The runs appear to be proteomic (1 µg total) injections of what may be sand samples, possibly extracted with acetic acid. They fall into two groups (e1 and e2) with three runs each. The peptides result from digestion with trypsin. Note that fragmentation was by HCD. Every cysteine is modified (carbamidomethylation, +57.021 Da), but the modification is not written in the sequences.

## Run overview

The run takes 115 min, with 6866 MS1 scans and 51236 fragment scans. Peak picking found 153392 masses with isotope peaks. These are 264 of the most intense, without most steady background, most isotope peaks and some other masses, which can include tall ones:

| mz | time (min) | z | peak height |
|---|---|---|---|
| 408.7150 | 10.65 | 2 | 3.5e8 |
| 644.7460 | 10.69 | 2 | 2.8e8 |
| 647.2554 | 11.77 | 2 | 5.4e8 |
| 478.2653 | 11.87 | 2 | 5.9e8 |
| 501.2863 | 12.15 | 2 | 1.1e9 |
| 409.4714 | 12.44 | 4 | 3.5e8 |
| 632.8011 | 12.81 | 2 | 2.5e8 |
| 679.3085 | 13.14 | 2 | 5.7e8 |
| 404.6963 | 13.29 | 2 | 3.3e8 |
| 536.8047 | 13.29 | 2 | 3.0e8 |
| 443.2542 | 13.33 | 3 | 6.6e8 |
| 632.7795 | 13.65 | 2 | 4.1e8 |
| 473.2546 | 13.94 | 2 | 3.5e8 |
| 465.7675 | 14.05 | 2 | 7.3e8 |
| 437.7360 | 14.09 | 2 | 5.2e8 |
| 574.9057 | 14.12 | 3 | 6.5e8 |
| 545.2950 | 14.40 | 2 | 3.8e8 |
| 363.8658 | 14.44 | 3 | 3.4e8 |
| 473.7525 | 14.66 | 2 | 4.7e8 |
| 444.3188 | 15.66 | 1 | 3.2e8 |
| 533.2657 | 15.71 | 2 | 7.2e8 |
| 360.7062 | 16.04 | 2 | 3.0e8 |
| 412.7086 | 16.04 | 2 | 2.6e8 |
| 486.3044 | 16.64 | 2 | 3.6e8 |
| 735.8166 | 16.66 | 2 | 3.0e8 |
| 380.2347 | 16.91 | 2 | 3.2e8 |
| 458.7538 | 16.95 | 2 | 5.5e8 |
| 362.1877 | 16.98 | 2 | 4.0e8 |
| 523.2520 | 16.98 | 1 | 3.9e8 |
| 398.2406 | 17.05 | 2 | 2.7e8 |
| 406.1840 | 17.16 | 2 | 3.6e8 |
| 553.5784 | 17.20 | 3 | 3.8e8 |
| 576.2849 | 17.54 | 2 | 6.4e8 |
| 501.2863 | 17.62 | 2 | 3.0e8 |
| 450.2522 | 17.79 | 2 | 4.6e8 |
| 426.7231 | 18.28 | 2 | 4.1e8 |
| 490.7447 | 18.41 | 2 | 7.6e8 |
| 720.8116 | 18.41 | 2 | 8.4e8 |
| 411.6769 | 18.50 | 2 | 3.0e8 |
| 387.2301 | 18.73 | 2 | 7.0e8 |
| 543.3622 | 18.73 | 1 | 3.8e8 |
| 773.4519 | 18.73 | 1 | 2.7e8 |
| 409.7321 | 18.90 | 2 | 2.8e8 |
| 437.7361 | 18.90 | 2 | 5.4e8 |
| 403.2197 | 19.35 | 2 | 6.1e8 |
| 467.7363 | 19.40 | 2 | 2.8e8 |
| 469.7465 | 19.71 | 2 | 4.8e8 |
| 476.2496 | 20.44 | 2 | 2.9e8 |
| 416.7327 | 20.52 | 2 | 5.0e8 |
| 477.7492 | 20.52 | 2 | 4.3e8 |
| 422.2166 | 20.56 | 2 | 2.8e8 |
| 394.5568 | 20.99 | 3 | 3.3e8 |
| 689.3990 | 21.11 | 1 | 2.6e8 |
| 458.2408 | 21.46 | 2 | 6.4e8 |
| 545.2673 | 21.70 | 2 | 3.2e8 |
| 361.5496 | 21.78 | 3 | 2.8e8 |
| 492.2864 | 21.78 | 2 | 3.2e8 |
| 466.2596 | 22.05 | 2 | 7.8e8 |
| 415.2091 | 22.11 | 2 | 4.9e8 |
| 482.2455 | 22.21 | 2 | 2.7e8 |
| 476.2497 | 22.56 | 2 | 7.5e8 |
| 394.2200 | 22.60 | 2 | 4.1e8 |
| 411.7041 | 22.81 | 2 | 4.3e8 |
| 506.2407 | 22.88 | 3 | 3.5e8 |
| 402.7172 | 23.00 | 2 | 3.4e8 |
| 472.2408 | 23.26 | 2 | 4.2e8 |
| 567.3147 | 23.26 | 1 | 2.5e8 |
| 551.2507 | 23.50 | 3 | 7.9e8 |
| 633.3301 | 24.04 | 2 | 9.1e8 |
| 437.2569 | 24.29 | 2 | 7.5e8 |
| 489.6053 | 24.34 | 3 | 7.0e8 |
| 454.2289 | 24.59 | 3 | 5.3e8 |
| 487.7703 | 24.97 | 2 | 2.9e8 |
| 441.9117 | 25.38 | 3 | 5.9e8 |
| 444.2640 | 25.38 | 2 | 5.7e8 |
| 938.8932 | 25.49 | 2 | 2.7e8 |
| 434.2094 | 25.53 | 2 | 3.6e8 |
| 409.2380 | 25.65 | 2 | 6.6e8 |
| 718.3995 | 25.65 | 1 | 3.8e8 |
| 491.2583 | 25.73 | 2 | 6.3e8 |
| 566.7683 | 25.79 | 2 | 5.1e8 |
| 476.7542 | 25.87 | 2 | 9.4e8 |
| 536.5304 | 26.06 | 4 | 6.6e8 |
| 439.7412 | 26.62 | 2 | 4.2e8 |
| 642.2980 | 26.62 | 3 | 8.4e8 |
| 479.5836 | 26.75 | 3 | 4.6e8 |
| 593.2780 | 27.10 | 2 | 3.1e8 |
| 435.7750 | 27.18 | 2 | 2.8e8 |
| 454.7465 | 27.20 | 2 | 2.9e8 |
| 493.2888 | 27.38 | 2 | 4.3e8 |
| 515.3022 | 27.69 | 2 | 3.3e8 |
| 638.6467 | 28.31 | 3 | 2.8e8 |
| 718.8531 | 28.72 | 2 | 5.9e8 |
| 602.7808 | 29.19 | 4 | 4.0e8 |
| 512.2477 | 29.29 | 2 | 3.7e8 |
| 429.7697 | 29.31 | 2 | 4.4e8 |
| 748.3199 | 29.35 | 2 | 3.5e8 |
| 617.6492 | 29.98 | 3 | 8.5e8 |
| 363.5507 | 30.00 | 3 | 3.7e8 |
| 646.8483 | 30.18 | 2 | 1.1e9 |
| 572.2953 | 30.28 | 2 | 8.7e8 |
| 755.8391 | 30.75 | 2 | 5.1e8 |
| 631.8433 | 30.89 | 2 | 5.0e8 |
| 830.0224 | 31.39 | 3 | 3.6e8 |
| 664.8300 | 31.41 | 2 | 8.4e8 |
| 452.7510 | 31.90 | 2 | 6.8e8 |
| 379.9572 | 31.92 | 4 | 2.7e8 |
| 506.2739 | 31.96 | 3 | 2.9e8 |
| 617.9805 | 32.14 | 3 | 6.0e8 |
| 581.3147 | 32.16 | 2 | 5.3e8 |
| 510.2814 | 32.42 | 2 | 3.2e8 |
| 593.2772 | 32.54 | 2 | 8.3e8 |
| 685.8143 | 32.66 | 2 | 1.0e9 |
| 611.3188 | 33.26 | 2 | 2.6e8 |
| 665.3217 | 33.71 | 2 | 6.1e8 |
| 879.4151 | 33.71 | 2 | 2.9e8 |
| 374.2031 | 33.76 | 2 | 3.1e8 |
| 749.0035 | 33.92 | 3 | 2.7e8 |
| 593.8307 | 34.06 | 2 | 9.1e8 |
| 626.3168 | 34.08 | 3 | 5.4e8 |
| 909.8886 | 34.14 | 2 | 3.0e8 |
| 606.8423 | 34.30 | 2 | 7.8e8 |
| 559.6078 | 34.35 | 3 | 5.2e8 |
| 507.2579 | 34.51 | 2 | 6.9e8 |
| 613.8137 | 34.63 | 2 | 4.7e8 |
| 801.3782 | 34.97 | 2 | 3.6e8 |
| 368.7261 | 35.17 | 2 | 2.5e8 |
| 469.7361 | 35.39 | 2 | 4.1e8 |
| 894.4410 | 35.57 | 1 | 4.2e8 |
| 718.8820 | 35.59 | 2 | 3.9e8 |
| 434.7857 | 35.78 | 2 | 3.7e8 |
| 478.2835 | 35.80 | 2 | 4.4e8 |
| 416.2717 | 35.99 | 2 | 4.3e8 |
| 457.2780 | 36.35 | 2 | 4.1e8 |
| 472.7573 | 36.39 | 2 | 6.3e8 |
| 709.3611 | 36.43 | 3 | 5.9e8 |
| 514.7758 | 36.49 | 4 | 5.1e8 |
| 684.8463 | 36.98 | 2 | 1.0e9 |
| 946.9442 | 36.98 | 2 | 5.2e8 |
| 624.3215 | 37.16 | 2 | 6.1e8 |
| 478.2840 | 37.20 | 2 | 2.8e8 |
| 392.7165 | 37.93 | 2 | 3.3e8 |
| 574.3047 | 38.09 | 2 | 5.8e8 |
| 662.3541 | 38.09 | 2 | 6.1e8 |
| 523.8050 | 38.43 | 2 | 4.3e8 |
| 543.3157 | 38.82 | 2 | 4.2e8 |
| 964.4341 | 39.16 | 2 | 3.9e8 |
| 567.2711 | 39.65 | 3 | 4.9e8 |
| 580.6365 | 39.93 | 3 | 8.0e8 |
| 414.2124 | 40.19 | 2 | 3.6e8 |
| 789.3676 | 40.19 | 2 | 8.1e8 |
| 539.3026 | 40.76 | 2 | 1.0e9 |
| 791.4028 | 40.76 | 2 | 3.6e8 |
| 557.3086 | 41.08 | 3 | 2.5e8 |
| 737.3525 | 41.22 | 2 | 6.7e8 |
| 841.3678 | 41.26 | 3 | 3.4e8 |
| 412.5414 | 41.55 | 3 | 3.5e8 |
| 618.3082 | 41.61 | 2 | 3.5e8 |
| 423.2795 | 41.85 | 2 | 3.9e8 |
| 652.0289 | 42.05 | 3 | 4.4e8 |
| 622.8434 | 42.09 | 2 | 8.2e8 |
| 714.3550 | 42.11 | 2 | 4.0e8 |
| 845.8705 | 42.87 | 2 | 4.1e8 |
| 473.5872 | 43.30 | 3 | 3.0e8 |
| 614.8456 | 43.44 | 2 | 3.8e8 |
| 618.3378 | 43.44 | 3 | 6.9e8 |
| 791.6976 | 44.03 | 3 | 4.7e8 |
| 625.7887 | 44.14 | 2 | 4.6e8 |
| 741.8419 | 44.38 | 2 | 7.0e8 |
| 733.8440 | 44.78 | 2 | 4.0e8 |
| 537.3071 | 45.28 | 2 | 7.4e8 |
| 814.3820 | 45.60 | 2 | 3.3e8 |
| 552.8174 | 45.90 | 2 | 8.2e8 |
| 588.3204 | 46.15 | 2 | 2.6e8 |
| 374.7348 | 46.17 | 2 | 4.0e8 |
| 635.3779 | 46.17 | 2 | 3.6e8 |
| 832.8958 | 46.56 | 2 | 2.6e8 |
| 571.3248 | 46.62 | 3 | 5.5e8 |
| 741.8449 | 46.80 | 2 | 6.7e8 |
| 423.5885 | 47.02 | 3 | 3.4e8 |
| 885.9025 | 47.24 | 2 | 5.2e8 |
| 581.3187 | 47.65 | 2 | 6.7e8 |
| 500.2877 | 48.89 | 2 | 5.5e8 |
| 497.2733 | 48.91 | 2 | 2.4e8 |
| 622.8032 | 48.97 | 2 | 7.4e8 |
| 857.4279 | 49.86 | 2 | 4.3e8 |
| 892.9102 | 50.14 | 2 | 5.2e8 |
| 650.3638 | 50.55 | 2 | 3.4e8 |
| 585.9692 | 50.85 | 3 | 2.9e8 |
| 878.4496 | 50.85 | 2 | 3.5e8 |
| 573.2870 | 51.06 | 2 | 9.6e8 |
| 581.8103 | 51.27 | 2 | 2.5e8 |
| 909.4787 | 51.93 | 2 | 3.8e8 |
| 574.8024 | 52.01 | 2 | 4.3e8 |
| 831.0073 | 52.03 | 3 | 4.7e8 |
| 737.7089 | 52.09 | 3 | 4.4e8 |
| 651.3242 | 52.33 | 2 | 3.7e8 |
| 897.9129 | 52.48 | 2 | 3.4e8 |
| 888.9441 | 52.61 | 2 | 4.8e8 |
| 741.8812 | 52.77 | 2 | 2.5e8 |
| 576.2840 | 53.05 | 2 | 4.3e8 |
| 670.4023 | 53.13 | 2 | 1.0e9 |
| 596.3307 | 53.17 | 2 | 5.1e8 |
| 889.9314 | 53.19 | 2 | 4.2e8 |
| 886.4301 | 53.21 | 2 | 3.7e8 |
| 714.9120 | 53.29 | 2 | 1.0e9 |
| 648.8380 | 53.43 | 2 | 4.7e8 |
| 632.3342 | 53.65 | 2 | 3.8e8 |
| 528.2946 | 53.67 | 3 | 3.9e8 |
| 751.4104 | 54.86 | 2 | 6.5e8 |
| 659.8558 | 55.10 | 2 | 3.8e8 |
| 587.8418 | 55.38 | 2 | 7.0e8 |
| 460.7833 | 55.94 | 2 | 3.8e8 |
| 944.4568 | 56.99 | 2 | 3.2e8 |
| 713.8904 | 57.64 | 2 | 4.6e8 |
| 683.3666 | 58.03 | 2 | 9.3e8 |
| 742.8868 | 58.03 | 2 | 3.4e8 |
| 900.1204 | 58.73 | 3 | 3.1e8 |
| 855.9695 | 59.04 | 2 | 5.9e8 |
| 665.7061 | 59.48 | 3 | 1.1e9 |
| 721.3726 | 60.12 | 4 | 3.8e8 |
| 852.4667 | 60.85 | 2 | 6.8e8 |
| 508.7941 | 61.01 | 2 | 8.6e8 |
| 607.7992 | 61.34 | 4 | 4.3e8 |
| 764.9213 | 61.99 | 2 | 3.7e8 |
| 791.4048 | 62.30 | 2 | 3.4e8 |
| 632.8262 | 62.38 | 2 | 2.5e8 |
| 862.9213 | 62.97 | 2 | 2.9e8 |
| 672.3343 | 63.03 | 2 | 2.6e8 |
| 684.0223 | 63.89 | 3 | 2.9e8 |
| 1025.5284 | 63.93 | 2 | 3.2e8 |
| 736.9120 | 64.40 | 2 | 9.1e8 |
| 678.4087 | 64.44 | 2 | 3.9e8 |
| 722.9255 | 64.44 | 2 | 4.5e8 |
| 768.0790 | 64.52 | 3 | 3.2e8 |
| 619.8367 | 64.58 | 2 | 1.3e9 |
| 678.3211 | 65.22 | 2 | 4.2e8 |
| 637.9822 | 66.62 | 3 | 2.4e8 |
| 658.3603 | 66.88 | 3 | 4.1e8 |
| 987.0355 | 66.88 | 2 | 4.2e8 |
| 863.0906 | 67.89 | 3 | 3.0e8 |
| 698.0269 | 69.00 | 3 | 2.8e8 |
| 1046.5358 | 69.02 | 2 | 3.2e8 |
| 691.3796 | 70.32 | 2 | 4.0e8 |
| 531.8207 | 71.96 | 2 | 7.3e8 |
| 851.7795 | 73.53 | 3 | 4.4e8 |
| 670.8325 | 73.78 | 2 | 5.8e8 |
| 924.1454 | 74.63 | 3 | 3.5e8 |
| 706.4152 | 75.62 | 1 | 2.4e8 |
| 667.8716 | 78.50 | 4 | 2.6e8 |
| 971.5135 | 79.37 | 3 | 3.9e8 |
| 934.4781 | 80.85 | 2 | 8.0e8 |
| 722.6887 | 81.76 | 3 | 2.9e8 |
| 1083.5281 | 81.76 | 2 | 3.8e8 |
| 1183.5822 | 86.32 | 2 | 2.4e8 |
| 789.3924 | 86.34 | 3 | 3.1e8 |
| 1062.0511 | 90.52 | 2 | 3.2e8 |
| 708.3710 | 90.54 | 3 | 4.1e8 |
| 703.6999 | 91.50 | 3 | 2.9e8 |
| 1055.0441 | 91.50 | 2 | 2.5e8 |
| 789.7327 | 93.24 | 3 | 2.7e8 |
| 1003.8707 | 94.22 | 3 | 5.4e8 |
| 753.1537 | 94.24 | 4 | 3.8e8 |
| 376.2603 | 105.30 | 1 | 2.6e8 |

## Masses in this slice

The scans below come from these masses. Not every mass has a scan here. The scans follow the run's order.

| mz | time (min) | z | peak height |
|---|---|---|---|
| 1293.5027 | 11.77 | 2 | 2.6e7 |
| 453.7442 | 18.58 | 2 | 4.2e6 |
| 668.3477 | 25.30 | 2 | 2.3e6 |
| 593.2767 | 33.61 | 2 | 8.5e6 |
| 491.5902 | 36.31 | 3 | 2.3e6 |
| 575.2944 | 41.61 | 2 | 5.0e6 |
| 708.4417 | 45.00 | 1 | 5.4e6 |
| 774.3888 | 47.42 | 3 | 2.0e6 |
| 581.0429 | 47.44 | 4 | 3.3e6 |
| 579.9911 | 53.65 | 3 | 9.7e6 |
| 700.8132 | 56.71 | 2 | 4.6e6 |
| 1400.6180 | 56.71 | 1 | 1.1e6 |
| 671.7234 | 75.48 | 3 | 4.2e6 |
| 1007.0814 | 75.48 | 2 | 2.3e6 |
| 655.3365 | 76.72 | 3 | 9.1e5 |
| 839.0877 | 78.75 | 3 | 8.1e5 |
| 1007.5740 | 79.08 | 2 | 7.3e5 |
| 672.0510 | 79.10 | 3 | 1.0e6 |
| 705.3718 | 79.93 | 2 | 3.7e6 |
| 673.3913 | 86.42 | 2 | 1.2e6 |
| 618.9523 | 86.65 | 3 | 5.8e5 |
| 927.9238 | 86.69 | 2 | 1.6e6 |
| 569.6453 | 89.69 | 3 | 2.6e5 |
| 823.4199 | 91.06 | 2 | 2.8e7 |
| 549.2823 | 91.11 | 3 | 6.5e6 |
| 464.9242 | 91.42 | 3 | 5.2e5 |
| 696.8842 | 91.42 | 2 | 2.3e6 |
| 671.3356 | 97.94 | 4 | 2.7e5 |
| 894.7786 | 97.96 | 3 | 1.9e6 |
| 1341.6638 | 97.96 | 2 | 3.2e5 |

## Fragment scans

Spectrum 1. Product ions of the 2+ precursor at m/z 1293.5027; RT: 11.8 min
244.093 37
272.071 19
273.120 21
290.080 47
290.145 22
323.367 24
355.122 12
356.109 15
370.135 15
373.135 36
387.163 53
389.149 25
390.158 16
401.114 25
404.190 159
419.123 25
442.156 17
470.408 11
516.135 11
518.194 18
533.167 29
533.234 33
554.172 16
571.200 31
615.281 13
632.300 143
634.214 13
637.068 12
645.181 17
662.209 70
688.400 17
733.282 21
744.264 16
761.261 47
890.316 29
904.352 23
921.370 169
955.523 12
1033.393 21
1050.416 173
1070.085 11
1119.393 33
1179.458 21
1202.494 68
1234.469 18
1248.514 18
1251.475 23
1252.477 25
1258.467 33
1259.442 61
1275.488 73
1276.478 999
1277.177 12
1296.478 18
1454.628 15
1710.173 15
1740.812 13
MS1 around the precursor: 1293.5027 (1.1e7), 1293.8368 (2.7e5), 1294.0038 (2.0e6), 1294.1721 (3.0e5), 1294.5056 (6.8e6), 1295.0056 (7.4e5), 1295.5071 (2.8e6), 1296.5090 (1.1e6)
Leading candidate: none found

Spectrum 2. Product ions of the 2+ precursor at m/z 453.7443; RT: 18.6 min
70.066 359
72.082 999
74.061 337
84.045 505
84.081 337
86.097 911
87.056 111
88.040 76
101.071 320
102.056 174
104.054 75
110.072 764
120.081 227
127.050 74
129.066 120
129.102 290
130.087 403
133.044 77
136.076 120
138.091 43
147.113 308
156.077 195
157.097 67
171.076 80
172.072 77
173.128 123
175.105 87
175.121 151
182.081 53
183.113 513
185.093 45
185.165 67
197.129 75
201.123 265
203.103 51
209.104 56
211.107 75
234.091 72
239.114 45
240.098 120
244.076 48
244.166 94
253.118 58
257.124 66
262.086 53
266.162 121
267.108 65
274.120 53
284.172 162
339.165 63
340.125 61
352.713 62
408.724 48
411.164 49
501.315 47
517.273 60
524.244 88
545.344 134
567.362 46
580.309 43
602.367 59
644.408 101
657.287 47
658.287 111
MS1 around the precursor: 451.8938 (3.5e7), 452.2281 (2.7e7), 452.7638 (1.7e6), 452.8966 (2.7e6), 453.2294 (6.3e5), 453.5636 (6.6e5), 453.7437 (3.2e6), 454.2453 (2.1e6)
Leading candidate: ESGHLVHK, probability 95%
Interpreted peaks: 147.113 (y1), 284.172 (y2), 411.164 (b4), 524.244 (b5), 129.102 (y1-H2O), 130.087 (y1-NH3), 266.162 (y2-H2O), 102.056 (a1), 72.082 (immonium V), 84.045 (immonium E-H2O), 84.081 (immonium K-NH3), 86.097 (immonium L/I), 110.072 (immonium H)

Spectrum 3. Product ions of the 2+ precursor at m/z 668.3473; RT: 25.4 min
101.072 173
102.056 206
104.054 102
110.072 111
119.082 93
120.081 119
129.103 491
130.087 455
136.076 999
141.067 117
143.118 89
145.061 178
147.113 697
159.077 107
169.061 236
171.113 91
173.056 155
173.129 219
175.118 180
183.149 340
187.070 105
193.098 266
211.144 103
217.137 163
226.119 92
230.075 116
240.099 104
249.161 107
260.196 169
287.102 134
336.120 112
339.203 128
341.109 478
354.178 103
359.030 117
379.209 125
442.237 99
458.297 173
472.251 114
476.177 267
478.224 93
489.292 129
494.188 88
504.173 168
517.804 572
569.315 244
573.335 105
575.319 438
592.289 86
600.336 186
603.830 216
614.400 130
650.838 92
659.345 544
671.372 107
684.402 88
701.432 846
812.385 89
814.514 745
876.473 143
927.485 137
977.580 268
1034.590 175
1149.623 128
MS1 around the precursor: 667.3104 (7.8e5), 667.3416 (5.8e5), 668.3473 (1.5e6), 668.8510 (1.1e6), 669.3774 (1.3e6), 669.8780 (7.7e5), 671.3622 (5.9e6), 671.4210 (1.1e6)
Leading candidate: EGN(deam)GYISRPTLK, probability 99%
Interpreted peaks: 147.113 (y1), 260.196 (y2), 458.297 (y4), 614.400 (y5), 701.432 (y6), 814.514 (y7), 977.580 (y8), 489.292 (y8^2), 1034.590 (y9), 517.804 (y9^2), 1149.623 (y10), 575.319 (y10^2), 603.830 (y11^2), 187.070 (b2), 129.103 (y1-H2O), 130.087 (y1-NH3), 684.402 (y6-NH3), 169.061 (b2-H2O), 341.109 (b4-H2O), 504.173 (b5-H2O), 102.056 (a1), 159.077 (a2), 659.345 (precursor-H2O^2), 145.061 (internal GN(deam)-CO), 173.056 (internal GN(deam)), 230.075 (internal GN(deam)G), 336.120 (internal N(deam)GY), 136.076 (immonium Y)

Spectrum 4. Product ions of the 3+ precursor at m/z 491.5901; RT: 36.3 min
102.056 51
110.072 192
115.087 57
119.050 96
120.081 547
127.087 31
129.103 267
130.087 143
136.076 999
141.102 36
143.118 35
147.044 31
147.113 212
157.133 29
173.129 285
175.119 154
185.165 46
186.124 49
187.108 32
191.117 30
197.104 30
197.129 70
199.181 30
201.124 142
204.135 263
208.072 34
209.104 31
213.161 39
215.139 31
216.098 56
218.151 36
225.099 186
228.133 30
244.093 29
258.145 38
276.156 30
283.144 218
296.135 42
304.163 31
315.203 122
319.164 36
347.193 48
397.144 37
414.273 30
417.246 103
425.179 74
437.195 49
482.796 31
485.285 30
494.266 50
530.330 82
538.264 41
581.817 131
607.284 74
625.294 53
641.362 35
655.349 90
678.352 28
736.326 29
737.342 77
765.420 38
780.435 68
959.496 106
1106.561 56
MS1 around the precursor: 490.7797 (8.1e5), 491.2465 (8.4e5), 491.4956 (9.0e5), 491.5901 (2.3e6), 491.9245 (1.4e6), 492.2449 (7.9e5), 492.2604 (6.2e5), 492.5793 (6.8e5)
Leading candidate: YFTNIRPVYDGK, probability 99%
Interpreted peaks: 147.113 (y1), 204.135 (y2), 319.164 (y3), 678.352 (y6), 581.817 (y10^2), 655.349 (y11^2), 129.103 (y1-H2O), 130.087 (y1-NH3), 186.124 (y2-H2O), 187.108 (y2-NH3), 283.144 (a2), 197.129 (internal PV), 216.098 (internal TN), 228.133 (internal NI), 485.285 (internal TNIR), 120.081 (immonium F), 136.076 (immonium Y)

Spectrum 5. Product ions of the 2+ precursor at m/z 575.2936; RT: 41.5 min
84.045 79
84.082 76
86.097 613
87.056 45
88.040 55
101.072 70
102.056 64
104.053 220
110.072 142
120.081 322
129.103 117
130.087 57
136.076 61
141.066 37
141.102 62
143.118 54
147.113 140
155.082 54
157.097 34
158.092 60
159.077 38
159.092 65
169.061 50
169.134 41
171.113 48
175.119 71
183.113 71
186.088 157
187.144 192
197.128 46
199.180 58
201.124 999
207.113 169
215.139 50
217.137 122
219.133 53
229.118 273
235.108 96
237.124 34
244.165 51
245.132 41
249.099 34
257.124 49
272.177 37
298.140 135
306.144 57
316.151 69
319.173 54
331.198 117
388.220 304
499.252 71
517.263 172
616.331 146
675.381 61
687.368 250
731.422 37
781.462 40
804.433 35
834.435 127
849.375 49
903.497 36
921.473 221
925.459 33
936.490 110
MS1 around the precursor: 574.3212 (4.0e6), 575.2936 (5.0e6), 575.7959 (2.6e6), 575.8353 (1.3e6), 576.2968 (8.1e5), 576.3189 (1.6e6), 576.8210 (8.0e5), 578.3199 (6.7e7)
Leading candidate: DLSFAVEGPSK, probability 99%
Interpreted peaks: 147.113 (y1), 331.198 (y3), 388.220 (y4), 517.263 (y5), 616.331 (y6), 687.368 (y7), 834.435 (y8), 921.473 (y9), 229.118 (b2), 316.151 (b3), 129.103 (y1-H2O), 130.087 (y1-NH3), 499.252 (y5-H2O), 298.140 (b3-H2O), 88.040 (a1), 201.124 (a2), 143.118 (internal AV-CO), 155.082 (internal GP), 171.113 (internal AV), 207.113 (internal SF-CO), 235.108 (internal SF), 306.144 (internal SFA), 84.045 (immonium E-H2O), 84.082 (immonium K-NH3), 86.097 (immonium L/I), 102.056 (immonium E), 120.081 (immonium F)

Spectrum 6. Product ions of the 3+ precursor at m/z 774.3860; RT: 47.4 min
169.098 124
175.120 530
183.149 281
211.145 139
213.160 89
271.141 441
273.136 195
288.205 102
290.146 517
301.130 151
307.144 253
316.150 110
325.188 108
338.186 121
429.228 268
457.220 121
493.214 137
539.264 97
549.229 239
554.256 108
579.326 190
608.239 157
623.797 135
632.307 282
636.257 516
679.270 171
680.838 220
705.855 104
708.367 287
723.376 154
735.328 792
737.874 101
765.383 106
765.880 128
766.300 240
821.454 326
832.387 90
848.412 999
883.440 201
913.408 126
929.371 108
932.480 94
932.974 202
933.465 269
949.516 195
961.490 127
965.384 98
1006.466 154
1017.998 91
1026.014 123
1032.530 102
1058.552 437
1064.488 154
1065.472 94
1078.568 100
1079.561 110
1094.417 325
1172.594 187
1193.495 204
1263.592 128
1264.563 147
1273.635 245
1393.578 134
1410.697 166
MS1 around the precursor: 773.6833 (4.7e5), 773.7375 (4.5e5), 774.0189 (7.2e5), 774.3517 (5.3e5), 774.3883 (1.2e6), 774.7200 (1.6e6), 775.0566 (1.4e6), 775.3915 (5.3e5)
Leading candidate: GVNWVAFHHTNPILVSGSDDR, probability 99%
Interpreted peaks: 175.120 (y1), 290.146 (y2), 549.229 (y5), 636.257 (y6), 735.328 (y7), 848.412 (y8), 961.490 (y9), 1058.552 (y10), 1172.594 (y11), 1273.635 (y12), 1410.697 (y13), 705.855 (y13^2), 883.440 (y16^2), 932.974 (y17^2), 1026.014 (y18^2), 271.141 (b3), 457.220 (b4), 1263.592 (b11), 632.307 (b11^2), 680.838 (b12^2), 765.383 (y14-H2O^2), 539.264 (b5-NH3), 623.797 (b11-NH3^2), 429.228 (a4), 183.149 (internal PI-CO), 211.145 (internal PI), 213.160 (internal LV), 273.136 (internal NW-CO), 301.130 (internal NW), 325.188 (internal NPI), 765.880 (y14-H2O^2 13C)

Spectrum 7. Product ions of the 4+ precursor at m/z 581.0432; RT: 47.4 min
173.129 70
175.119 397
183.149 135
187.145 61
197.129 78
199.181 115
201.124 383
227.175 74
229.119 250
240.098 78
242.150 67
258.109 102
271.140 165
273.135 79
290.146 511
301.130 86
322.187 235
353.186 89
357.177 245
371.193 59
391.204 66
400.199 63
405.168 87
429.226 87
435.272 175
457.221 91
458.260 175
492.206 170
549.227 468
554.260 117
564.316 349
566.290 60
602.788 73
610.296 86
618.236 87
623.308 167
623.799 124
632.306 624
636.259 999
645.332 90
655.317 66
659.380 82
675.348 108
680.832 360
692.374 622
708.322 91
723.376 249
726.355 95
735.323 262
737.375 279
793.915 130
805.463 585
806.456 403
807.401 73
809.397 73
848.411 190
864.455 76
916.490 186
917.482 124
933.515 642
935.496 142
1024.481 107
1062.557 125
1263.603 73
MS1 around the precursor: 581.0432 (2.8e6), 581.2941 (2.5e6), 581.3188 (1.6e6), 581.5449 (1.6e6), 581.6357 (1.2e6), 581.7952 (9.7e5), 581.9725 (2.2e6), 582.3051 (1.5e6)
The same neutral mass as scan 6, at another charge and at about the same time. Shared peaks include scan 6's b11^2, b12^2, y1, y2, y5, y6, y7 and y8.
Leading candidate: GVNWVAFHHTNPILVSGSDDR, probability 99%
Interpreted peaks: 175.119 (y1), 290.146 (y2), 492.206 (y4), 549.227 (y5), 636.259 (y6), 735.323 (y7), 848.411 (y8), 271.140 (b3), 457.221 (b4), 1263.603 (b11), 632.306 (b11^2), 680.832 (b12^2), 737.375 (b13^2), 793.915 (b14^2), 610.296 (b6-NH3), 429.226 (a4), 199.181 (internal IL-CO), 227.175 (internal IL), 273.135 (internal NW-CO), 301.130 (internal NW), 400.199 (internal VNW)
Looks chimeric with: VEQLQEIFR (2+), giving 229.119 (b2), 322.187 (y2), 357.177 (b3), 435.272 (y3), 564.316 (y4), 692.374 (y5), 805.463 (y6), 933.515 (y7), 1062.557 (y8)

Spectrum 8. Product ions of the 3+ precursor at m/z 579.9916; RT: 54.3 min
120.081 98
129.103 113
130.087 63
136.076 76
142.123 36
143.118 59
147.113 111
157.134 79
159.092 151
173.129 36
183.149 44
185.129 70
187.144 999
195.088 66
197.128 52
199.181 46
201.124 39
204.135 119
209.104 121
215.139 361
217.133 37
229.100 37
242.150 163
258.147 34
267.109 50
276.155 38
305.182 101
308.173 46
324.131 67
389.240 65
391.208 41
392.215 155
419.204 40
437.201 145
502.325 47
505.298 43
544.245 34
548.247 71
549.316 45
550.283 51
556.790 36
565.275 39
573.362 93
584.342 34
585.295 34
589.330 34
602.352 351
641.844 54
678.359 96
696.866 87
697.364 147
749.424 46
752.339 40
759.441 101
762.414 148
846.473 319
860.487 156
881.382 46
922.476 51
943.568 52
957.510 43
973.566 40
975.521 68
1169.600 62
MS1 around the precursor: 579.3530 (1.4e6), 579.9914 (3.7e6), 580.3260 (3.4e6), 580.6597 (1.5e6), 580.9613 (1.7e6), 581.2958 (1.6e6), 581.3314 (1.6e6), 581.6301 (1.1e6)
Leading candidate: TLIQLGHEPFPLSTGK, probability 99%
Interpreted peaks: 147.113 (y1), 204.135 (y2), 305.182 (y3), 392.215 (y4), 505.298 (y5), 602.352 (y6), 749.424 (y7), 846.473 (y8), 975.521 (y9), 556.790 (y10^2), 1169.600 (y11), 641.844 (y12^2), 762.414 (y14^2), 215.139 (b2), 129.103 (y1-H2O), 130.087 (y1-NH3), 584.342 (y6-H2O), 957.510 (y9-H2O), 696.866 (y13-H2O^2), 697.364 (y13-NH3^2), 197.128 (b2-H2O), 187.144 (a2), 173.129 (internal LS-CO), 195.088 (internal GH), 201.124 (internal LS), 242.150 (internal IQ), 267.109 (internal HE), 308.173 (internal LGH), 324.131 (internal GHE), 120.081 (immonium F)
Looks chimeric with: HAPMISDETWAIIEK (3+), giving 209.104 (b2), 276.155 (y2), 389.240 (y3), 437.201 (b4), 502.325 (y4), 550.283 (b5), 573.362 (y5), 752.339 (b7), 759.441 (y6), 860.487 (y7), 881.382 (b8)

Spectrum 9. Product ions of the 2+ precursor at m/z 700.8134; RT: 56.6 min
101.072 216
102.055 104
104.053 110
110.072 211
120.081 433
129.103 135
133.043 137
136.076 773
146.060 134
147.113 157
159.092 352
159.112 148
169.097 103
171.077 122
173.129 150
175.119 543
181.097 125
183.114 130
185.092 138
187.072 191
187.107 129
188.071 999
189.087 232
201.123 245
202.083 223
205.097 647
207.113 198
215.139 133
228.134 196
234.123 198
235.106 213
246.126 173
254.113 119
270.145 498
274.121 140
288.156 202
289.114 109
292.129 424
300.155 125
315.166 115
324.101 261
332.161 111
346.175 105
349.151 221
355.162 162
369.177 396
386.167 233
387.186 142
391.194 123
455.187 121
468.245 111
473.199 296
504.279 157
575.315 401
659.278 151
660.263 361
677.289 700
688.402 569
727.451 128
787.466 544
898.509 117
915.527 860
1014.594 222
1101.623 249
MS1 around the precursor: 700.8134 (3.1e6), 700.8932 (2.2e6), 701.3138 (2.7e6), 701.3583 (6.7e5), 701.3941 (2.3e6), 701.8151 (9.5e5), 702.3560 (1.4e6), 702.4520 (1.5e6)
Leading candidate: TSVYCLPSSNSW, probability 90%
Interpreted peaks: 205.097 (y1), 292.129 (y2), 677.289 (y6), 189.087 (b2), 288.156 (b3), 274.121 (y2-H2O), 659.278 (y6-H2O), 660.263 (y6-NH3), 171.077 (b2-H2O), 270.145 (b3-H2O), 289.114 (internal SSN), 386.167 (internal PSSN), 473.199 (internal PSSNS), 133.043 (immonium C(cam)), 136.076 (immonium Y), 159.092 (immonium W)

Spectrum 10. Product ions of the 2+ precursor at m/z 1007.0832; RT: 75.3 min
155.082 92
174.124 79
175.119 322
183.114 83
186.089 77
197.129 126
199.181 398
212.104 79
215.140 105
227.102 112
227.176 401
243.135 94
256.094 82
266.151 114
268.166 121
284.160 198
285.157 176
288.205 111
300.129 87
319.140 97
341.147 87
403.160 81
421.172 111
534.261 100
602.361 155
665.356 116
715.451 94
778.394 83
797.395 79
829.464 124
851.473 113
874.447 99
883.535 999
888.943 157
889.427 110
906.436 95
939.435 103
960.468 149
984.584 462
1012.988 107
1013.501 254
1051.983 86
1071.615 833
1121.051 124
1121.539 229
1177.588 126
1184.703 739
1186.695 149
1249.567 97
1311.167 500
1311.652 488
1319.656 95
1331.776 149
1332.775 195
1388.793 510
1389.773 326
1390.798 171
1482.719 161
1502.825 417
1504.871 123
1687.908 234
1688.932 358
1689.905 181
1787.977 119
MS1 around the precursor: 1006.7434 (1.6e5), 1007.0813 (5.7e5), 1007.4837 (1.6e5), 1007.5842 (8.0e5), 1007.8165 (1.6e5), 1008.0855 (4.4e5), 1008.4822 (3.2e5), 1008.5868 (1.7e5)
Leading candidate: LIVGQNGFLSTPALSNLIR, probability 99%
Interpreted peaks: 175.119 (y1), 288.205 (y2), 602.361 (y5), 715.451 (y6), 883.535 (y8), 984.584 (y9), 1071.615 (y10), 1184.703 (y11), 1331.776 (y12), 1388.793 (y13), 1502.825 (y14), 1687.908 (y16), 227.176 (b2), 829.464 (b8), 665.356 (b7-NH3), 199.181 (a2), 186.089 (internal GQ), 285.157 (internal VGQ), 300.129 (internal GQN), 319.140 (internal NGF), 1332.775 (y12 13C)

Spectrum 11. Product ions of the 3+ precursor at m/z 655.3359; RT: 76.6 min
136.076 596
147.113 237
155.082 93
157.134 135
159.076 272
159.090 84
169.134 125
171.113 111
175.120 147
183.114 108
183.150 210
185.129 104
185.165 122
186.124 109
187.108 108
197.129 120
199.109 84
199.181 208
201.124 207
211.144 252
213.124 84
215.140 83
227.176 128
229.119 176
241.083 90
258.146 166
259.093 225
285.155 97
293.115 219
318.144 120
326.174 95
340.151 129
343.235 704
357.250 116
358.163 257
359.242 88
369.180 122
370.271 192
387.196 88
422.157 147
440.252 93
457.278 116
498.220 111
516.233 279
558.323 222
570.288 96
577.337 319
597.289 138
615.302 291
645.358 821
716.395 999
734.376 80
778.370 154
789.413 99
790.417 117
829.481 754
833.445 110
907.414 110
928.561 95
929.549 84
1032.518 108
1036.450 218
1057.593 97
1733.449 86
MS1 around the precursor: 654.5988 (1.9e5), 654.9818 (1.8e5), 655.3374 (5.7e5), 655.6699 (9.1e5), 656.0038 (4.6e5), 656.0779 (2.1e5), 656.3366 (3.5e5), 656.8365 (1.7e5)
Leading candidate: SAVEEVYEEVLASTNPVK, probability 99%
Interpreted peaks: 147.113 (y1), 343.235 (y3), 457.278 (y4), 558.323 (y5), 645.358 (y6), 716.395 (y7), 829.481 (y8), 1057.593 (y10), 789.413 (y14^2), 159.076 (b2), 258.146 (b3), 516.233 (b5), 615.302 (b6), 778.370 (b7), 907.414 (b8), 1036.450 (b9), 440.252 (y4-NH3), 369.180 (b4-H2O), 498.220 (b5-H2O), 597.289 (b6-H2O), 157.134 (internal LA-CO), 169.134 (internal PV-CO), 171.113 (internal AV), 185.129 (internal LA), 197.129 (internal PV), 201.124 (internal VE-CO), 229.119 (internal VE), 241.083 (internal EE-H2O), 259.093 (internal EE), 293.115 (internal YE), 340.151 (internal VEE-H2O), 358.163 (internal VEE), 422.157 (internal YEE), 136.076 (immonium Y)

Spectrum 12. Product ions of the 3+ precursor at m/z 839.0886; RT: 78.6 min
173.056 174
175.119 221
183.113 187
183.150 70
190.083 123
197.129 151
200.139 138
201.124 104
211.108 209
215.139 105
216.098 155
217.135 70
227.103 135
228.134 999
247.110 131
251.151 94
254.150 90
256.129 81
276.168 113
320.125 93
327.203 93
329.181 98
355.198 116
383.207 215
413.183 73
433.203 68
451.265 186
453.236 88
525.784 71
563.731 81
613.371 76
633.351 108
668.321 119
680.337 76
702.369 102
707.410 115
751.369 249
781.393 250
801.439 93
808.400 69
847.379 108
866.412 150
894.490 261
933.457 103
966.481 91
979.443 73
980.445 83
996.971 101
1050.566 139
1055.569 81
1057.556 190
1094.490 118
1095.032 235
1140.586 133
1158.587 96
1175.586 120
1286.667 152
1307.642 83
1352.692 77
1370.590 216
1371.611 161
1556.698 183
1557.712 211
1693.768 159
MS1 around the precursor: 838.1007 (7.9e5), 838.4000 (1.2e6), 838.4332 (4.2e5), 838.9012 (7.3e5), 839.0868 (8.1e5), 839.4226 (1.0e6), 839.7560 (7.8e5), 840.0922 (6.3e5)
Leading candidate: LNVPVWLHSVFENNDANDYLR, probability 99%
Interpreted peaks: 175.119 (y1), 451.265 (y3), 680.337 (y5), 751.369 (y6), 866.412 (y7), 980.445 (y8), 1094.490 (y9), 1370.590 (y11), 1556.698 (y13), 1693.768 (y14), 847.379 (y14^2), 996.971 (y16^2), 1095.032 (y18^2), 228.134 (b2), 327.203 (b3), 211.108 (b2-NH3), 702.369 (b12-H2O^2), 966.481 (b17-H2O^2), 200.139 (a2), 197.129 (internal VP), 251.151 (internal LH), 383.207 (internal PVW), 633.351 (internal PVWLH), 1557.712 (y13 13C)

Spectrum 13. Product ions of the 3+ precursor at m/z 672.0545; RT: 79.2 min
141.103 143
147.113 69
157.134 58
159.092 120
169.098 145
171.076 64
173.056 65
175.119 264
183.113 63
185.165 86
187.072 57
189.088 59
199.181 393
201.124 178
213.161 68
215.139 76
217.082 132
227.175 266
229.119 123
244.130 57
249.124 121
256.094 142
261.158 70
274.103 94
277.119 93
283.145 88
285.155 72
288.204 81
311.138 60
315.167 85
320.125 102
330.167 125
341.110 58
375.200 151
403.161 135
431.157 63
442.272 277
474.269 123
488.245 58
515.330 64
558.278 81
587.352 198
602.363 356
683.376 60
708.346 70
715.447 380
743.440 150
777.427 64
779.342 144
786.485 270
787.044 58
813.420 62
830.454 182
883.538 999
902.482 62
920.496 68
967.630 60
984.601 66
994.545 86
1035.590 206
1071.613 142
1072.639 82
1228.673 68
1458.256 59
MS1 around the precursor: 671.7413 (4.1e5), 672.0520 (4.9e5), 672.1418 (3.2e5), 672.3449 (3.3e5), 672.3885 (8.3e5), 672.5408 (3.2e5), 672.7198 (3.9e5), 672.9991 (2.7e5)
Relative to scan 10, this peptide measures about 0.99 Da heavier. The peaks in common include that scan's b2, y1, y2, y5, y6, y8 and y10. Shifted by that mass: scan 10's b8 to 830.454.
Leading candidate: LIVGQN(deam)GFLSTPALSNLIR, probability 90%; LIVGQ(deam)NGFLSTPALSNLIR, probability 5%
Interpreted peaks for the leading candidate: 175.119 (y1), 288.204 (y2), 515.330 (y4), 602.363 (y5), 715.447 (y6), 786.485 (y7), 883.538 (y8), 442.272 (y8^2), 1071.613 (y10), 227.175 (b2), 683.376 (b7), 830.454 (b8), 1228.673 (b12), 813.420 (b8-NH3), 199.181 (a2), 141.103 (internal PA-CO), 169.098 (internal PA), 171.076 (internal ST-H2O), 173.056 (internal N(deam)G), 183.113 (internal LS-H2O), 185.165 (internal IV-CO), 189.088 (internal ST), 201.124 (internal LS), 213.161 (internal IV), 261.158 (internal FL), 285.155 (internal VGQ), 315.167 (internal LSN), 320.125 (internal N(deam)GF)

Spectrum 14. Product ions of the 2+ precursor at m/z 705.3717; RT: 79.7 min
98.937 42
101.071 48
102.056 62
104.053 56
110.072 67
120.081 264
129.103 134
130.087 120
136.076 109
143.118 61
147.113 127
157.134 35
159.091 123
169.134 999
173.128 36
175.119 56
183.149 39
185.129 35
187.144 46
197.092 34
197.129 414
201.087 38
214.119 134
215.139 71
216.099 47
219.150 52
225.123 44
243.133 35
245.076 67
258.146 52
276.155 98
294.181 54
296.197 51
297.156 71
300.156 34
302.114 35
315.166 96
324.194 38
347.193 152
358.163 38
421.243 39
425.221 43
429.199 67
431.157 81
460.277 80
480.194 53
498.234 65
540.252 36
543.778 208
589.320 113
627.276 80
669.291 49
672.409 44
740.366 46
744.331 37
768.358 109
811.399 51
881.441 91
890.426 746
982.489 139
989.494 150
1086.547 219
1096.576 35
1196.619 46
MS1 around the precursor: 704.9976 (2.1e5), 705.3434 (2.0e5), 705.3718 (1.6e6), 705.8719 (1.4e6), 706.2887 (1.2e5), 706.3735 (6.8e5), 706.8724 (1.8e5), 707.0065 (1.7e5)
Leading candidate: Q(-nh3)LVPVWDELAEK, probability 70%
Interpreted peaks: 147.113 (y1), 276.155 (y2), 347.193 (y3), 460.277 (y4), 589.320 (y5), 890.426 (y7), 989.494 (y8), 1086.547 (y9), 543.778 (y9^2), 225.123 (b2), 324.194 (b3), 421.243 (b4), 129.103 (y1-H2O), 130.087 (y1-NH3), 258.146 (y2-H2O), 197.129 (a2), 296.197 (a3), 157.134 (internal LA-CO), 185.129 (internal LA), 201.087 (internal AE), 215.139 (internal EL-CO), 243.133 (internal EL), 245.076 (internal DE), 302.114 (internal WD), 358.163 (internal DEL), 429.199 (internal DELA), 431.157 (internal WDE), 498.234 (internal PVWD), 627.276 (internal PVWDE), 740.366 (internal PVWDEL), 102.056 (immonium E), 159.091 (immonium W)

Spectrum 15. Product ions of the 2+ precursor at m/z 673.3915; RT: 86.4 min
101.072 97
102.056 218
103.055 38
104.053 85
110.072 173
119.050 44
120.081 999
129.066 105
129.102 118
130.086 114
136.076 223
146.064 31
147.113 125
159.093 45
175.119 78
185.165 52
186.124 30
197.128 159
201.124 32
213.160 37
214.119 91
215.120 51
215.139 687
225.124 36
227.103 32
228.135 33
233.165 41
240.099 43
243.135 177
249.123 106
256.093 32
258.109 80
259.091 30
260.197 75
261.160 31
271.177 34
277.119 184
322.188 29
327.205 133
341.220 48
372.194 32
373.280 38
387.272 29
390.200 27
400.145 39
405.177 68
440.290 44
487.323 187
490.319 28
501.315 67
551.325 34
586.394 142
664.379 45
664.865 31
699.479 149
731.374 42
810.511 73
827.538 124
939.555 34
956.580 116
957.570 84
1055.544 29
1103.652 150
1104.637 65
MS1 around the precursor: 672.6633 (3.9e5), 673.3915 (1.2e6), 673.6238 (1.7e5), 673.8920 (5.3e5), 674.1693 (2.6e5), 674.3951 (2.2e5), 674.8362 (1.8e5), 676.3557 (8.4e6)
Leading candidate: EIFEQLVNLLK, probability 99%
Interpreted peaks: 147.113 (y1), 260.197 (y2), 373.280 (y3), 487.323 (y4), 586.394 (y5), 699.479 (y6), 827.538 (y7), 956.580 (y8), 1103.652 (y9), 243.135 (b2), 390.200 (b3), 129.102 (y1-H2O), 130.086 (y1-NH3), 810.511 (y7-NH3), 939.555 (y8-NH3), 225.124 (b2-H2O), 372.194 (b3-H2O), 102.056 (a1), 215.139 (a2), 664.379 (precursor-H2O^2), 185.165 (internal LV-CO), 186.124 (internal VN-CO), 213.160 (internal LV), 214.119 (internal VN), 228.135 (internal NL), 233.165 (internal IF-CO), 240.099 (internal EQ-H2O), 249.123 (internal FE-CO), 258.109 (internal EQ), 261.160 (internal IF), 277.119 (internal FE), 327.205 (internal LVN), 341.220 (internal QLV), 405.177 (internal FEQ), 440.290 (internal LVNL), 101.072 (immonium Q), 120.081 (immonium F)

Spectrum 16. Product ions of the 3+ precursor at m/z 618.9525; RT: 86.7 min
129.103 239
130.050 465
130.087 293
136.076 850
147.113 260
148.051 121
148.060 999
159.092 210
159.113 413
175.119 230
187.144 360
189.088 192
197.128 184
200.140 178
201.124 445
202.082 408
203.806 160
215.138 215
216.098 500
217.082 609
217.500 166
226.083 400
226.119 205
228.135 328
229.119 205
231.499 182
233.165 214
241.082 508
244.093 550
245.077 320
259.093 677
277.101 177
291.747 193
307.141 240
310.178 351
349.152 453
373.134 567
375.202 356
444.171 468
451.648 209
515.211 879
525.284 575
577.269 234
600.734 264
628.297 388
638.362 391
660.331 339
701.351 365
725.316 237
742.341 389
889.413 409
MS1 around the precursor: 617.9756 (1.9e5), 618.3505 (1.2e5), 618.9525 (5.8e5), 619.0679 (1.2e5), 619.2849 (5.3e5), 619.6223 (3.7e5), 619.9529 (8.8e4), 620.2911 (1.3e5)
Leading candidate: NEEAAINFIFSNLDEE, probability 99%
Interpreted peaks: 148.060 (y1), 277.101 (y2), 244.093 (b2), 373.134 (b3), 444.171 (b4), 515.211 (b5), 628.297 (b6), 742.341 (b7), 889.413 (b8), 130.050 (y1-H2O), 259.093 (y2-H2O), 226.083 (b2-H2O), 725.316 (b7-NH3), 216.098 (a2), 349.152 (internal FSN), 375.202 (internal INF)

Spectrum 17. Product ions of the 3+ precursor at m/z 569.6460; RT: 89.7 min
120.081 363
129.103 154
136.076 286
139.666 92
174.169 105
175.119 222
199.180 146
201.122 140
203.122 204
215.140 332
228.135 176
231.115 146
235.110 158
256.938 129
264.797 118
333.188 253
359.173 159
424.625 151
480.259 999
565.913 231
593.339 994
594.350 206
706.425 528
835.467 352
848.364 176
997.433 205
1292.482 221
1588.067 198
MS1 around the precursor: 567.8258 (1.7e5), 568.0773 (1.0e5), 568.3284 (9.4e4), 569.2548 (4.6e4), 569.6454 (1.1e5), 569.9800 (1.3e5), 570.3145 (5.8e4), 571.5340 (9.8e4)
Leading candidate: MVQTLDALELLFSAR, probability 99%
Interpreted peaks: 175.119 (y1), 333.188 (y3), 480.259 (y4), 593.339 (y5), 706.425 (y6), 835.467 (y7), 231.115 (b2), 359.173 (b3), 203.122 (a2), 215.140 (internal TL), 228.135 (internal VQ), 235.110 (internal FS), 120.081 (immonium F)

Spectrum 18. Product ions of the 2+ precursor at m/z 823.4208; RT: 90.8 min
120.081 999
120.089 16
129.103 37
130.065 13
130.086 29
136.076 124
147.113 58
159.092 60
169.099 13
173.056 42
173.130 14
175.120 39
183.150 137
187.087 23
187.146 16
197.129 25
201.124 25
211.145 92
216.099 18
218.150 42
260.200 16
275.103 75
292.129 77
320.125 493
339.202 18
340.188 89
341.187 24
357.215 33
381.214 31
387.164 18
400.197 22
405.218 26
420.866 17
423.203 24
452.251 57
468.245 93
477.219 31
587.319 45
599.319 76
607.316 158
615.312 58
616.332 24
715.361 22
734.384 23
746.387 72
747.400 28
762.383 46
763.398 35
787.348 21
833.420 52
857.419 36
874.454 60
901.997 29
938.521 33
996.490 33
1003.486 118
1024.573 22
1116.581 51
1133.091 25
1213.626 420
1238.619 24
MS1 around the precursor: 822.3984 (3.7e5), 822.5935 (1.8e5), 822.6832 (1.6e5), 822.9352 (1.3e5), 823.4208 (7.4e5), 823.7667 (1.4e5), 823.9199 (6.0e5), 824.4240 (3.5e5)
Leading candidate: DGFIPLEQFFAYAK, probability 99%
Interpreted peaks: 147.113 (y1), 218.150 (y2), 381.214 (y3), 452.251 (y4), 599.319 (y5), 746.387 (y6), 874.454 (y7), 1003.486 (y8), 1116.581 (y9), 1213.626 (y10), 607.316 (y10^2), 173.056 (b2), 320.125 (b3), 129.103 (y1-H2O), 130.086 (y1-NH3), 201.124 (y2-NH3), 857.419 (y7-NH3), 292.129 (a3), 183.150 (internal IP-CO), 211.145 (internal IP), 340.188 (internal PLE), 423.203 (internal QFF), 468.245 (internal PLEQ), 615.312 (internal PLEQF), 762.383 (internal PLEQFF), 120.081 (immonium F), 136.076 (immonium Y)

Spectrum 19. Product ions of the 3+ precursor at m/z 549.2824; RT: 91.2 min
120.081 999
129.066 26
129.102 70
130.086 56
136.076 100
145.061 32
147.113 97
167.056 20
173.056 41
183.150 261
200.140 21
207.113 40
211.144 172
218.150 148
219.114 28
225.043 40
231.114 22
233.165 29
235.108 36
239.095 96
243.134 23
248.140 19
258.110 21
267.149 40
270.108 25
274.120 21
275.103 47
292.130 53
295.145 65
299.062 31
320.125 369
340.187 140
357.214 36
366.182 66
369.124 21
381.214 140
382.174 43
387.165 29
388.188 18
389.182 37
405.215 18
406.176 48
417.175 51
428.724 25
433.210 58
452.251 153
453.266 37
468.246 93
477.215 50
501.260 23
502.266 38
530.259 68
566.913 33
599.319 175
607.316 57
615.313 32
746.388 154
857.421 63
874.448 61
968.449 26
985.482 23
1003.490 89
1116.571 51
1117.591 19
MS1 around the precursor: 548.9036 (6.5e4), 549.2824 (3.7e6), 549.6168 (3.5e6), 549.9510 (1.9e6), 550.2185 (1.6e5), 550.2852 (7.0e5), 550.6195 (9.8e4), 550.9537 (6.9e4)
Same neutral mass as scan 18, at another charge and at about the same time. The peaks in common include that scan's y3, y4, y5, y6, y7, y8, y9 and y10^2.
Leading candidate: DGFIPLEQFFAYAK, probability 99%
Interpreted peaks: 147.113 (y1), 218.150 (y2), 381.214 (y3), 452.251 (y4), 599.319 (y5), 746.388 (y6), 874.448 (y7), 1003.490 (y8), 1116.571 (y9), 607.316 (y10^2), 173.056 (b2), 320.125 (b3), 433.210 (b4), 530.259 (b5), 129.102 (y1-H2O), 130.086 (y1-NH3), 200.140 (y2-H2O), 857.421 (y7-NH3), 985.482 (y8-H2O), 145.061 (a2), 292.130 (a3), 405.215 (a4), 502.266 (a5), 183.150 (internal IP-CO), 207.113 (internal AY-CO), 211.144 (internal IP), 219.114 (internal FA), 235.108 (internal AY), 243.134 (internal LE), 258.110 (internal EQ), 267.149 (internal FF-CO), 295.145 (internal FF), 340.187 (internal PLE), 366.182 (internal FFA), 382.174 (internal FAY), 468.246 (internal PLEQ), 615.313 (internal PLEQF), 120.081 (immonium F), 136.076 (immonium Y)

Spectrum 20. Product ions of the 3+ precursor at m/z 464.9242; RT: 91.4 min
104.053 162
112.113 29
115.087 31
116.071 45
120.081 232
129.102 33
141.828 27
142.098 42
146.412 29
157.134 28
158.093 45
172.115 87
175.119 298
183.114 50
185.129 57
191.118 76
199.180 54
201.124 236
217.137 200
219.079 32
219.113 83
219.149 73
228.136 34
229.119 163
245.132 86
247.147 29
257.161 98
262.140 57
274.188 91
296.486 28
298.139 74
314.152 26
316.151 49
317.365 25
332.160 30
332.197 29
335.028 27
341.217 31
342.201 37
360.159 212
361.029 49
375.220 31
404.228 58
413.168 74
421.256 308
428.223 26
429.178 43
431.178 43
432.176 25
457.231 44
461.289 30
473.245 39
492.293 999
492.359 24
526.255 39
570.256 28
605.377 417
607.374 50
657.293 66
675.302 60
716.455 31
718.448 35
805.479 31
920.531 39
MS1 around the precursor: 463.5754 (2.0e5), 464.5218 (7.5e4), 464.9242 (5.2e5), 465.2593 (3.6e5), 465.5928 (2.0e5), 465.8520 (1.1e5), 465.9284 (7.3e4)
Leading candidate: MLDLDSLIAFVR, probability 99%
Interpreted peaks: 175.119 (y1), 274.188 (y2), 421.256 (y3), 492.293 (y4), 605.377 (y5), 245.132 (b2), 360.159 (b3), 473.245 (b4), 675.302 (b6), 158.093 (y1-NH3), 257.161 (y2-NH3), 404.228 (y3-NH3), 570.256 (b5-H2O), 657.293 (b6-H2O), 217.137 (a2), 332.160 (a3), 157.134 (internal IA-CO), 183.114 (internal SL-H2O), 185.129 (internal IA), 191.118 (internal AF-CO), 201.124 (internal SL), 219.113 (internal AF), 229.119 (internal LD), 298.139 (internal LDS-H2O), 316.151 (internal LDS), 332.197 (internal IAF), 342.201 (internal LDL), 431.178 (internal DLDS), 457.231 (internal LDLD), 104.053 (immonium M), 120.081 (immonium F)

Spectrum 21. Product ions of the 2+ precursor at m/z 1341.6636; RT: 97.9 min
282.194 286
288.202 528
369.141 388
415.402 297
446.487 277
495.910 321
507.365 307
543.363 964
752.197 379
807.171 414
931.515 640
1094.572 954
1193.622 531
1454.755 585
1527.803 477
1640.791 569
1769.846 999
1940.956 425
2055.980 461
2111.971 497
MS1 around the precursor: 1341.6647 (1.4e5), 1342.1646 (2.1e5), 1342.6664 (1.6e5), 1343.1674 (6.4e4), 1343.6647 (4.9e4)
Leading candidate: LSLADAGDGLEDANFVYAMADAAILR, probability 90%
Interpreted peaks: 288.202 (y2), 543.363 (y5), 931.515 (y9), 1094.572 (y10), 1193.622 (y11), 1454.755 (y13), 1640.791 (y15), 1769.846 (y16), 2111.971 (y20)

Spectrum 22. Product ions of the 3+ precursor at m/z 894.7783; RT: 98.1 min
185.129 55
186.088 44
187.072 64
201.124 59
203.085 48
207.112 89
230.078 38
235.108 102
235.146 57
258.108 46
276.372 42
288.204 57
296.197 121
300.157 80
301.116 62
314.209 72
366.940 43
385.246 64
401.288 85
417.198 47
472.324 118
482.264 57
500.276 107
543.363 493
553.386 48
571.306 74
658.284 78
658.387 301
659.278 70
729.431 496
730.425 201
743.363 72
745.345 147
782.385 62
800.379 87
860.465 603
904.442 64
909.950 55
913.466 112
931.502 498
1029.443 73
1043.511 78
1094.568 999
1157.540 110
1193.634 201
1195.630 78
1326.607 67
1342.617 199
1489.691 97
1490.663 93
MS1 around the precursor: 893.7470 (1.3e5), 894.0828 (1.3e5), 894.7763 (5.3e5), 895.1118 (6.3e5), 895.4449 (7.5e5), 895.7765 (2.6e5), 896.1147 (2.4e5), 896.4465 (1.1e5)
The same neutral mass as scan 21, in a different charge state and at about the same time. Recurring here: that scan's y2, y5, y9, y10 and y11.
Leading candidate: LSLADAGDGLEDANFVYAMADAAILR, probability 99%
Interpreted peaks: 288.204 (y2), 401.288 (y3), 472.324 (y4), 543.363 (y5), 658.387 (y6), 729.431 (y7), 860.465 (y8), 931.502 (y9), 1094.568 (y10), 1193.634 (y11), 201.124 (b2), 314.209 (b3), 385.246 (b4), 500.276 (b5), 571.306 (b6), 743.363 (b8), 800.379 (b9), 913.466 (b10), 1157.540 (b12), 1342.617 (b14), 1489.691 (b15), 296.197 (b3-H2O), 482.264 (b5-H2O), 185.129 (internal LA), 186.088 (internal AN), 187.072 (internal AD), 203.085 (internal AM), 207.112 (internal YA-CO), 230.078 (internal GDG), 235.108 (internal YA), 258.108 (internal ADA), 300.157 (internal LAD), 301.116 (internal DAN)

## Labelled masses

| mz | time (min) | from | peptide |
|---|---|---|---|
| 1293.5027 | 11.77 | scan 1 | unknown |
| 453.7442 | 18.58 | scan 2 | ESGHLVHK |
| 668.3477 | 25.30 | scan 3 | EGN(deam)GYISRPTLK |
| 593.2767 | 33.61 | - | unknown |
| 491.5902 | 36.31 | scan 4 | YFTNIRPVYDGK |
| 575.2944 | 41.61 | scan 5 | DLSFAVEGPSK |
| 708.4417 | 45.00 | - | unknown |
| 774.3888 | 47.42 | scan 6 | GVNWVAFHHTNPILVSGSDDR |
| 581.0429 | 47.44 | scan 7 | GVNWVAFHHTNPILVSGSDDR |
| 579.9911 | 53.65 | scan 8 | TLIQLGHEPFPLSTGK |
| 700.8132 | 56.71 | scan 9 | TSVYCLPSSNSW |
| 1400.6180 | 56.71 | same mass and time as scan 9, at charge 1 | TSVYCLPSSNSW |
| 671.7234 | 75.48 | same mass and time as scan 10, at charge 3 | LIVGQNGFLSTPALSNLIR |
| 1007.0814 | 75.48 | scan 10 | LIVGQNGFLSTPALSNLIR |
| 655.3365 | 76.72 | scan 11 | SAVEEVYEEVLASTNPVK |
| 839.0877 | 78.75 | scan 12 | LNVPVWLHSVFENNDANDYLR |
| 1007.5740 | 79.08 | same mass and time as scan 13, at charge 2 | LIVGQN(deam)GFLSTPALSNLIR (site uncertain) |
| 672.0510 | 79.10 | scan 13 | LIVGQN(deam)GFLSTPALSNLIR (site uncertain) |
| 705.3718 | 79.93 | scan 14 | Q(-nh3)LVPVWDELAEK (uncertain) |
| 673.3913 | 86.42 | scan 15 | EIFEQLVNLLK |
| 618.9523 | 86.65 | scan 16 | NEEAAINFIFSNLDEE |
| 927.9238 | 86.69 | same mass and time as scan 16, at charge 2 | NEEAAINFIFSNLDEE |
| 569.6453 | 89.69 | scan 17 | MVQTLDALELLFSAR |
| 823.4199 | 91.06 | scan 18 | DGFIPLEQFFAYAK |
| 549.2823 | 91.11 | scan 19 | DGFIPLEQFFAYAK |
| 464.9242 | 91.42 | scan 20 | MLDLDSLIAFVR |
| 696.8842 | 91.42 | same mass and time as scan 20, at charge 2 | MLDLDSLIAFVR |
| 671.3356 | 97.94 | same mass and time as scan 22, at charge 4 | LSLADAGDGLEDANFVYAMADAAILR |
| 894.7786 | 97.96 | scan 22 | LSLADAGDGLEDANFVYAMADAAILR |
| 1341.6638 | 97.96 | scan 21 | LSLADAGDGLEDANFVYAMADAAILR |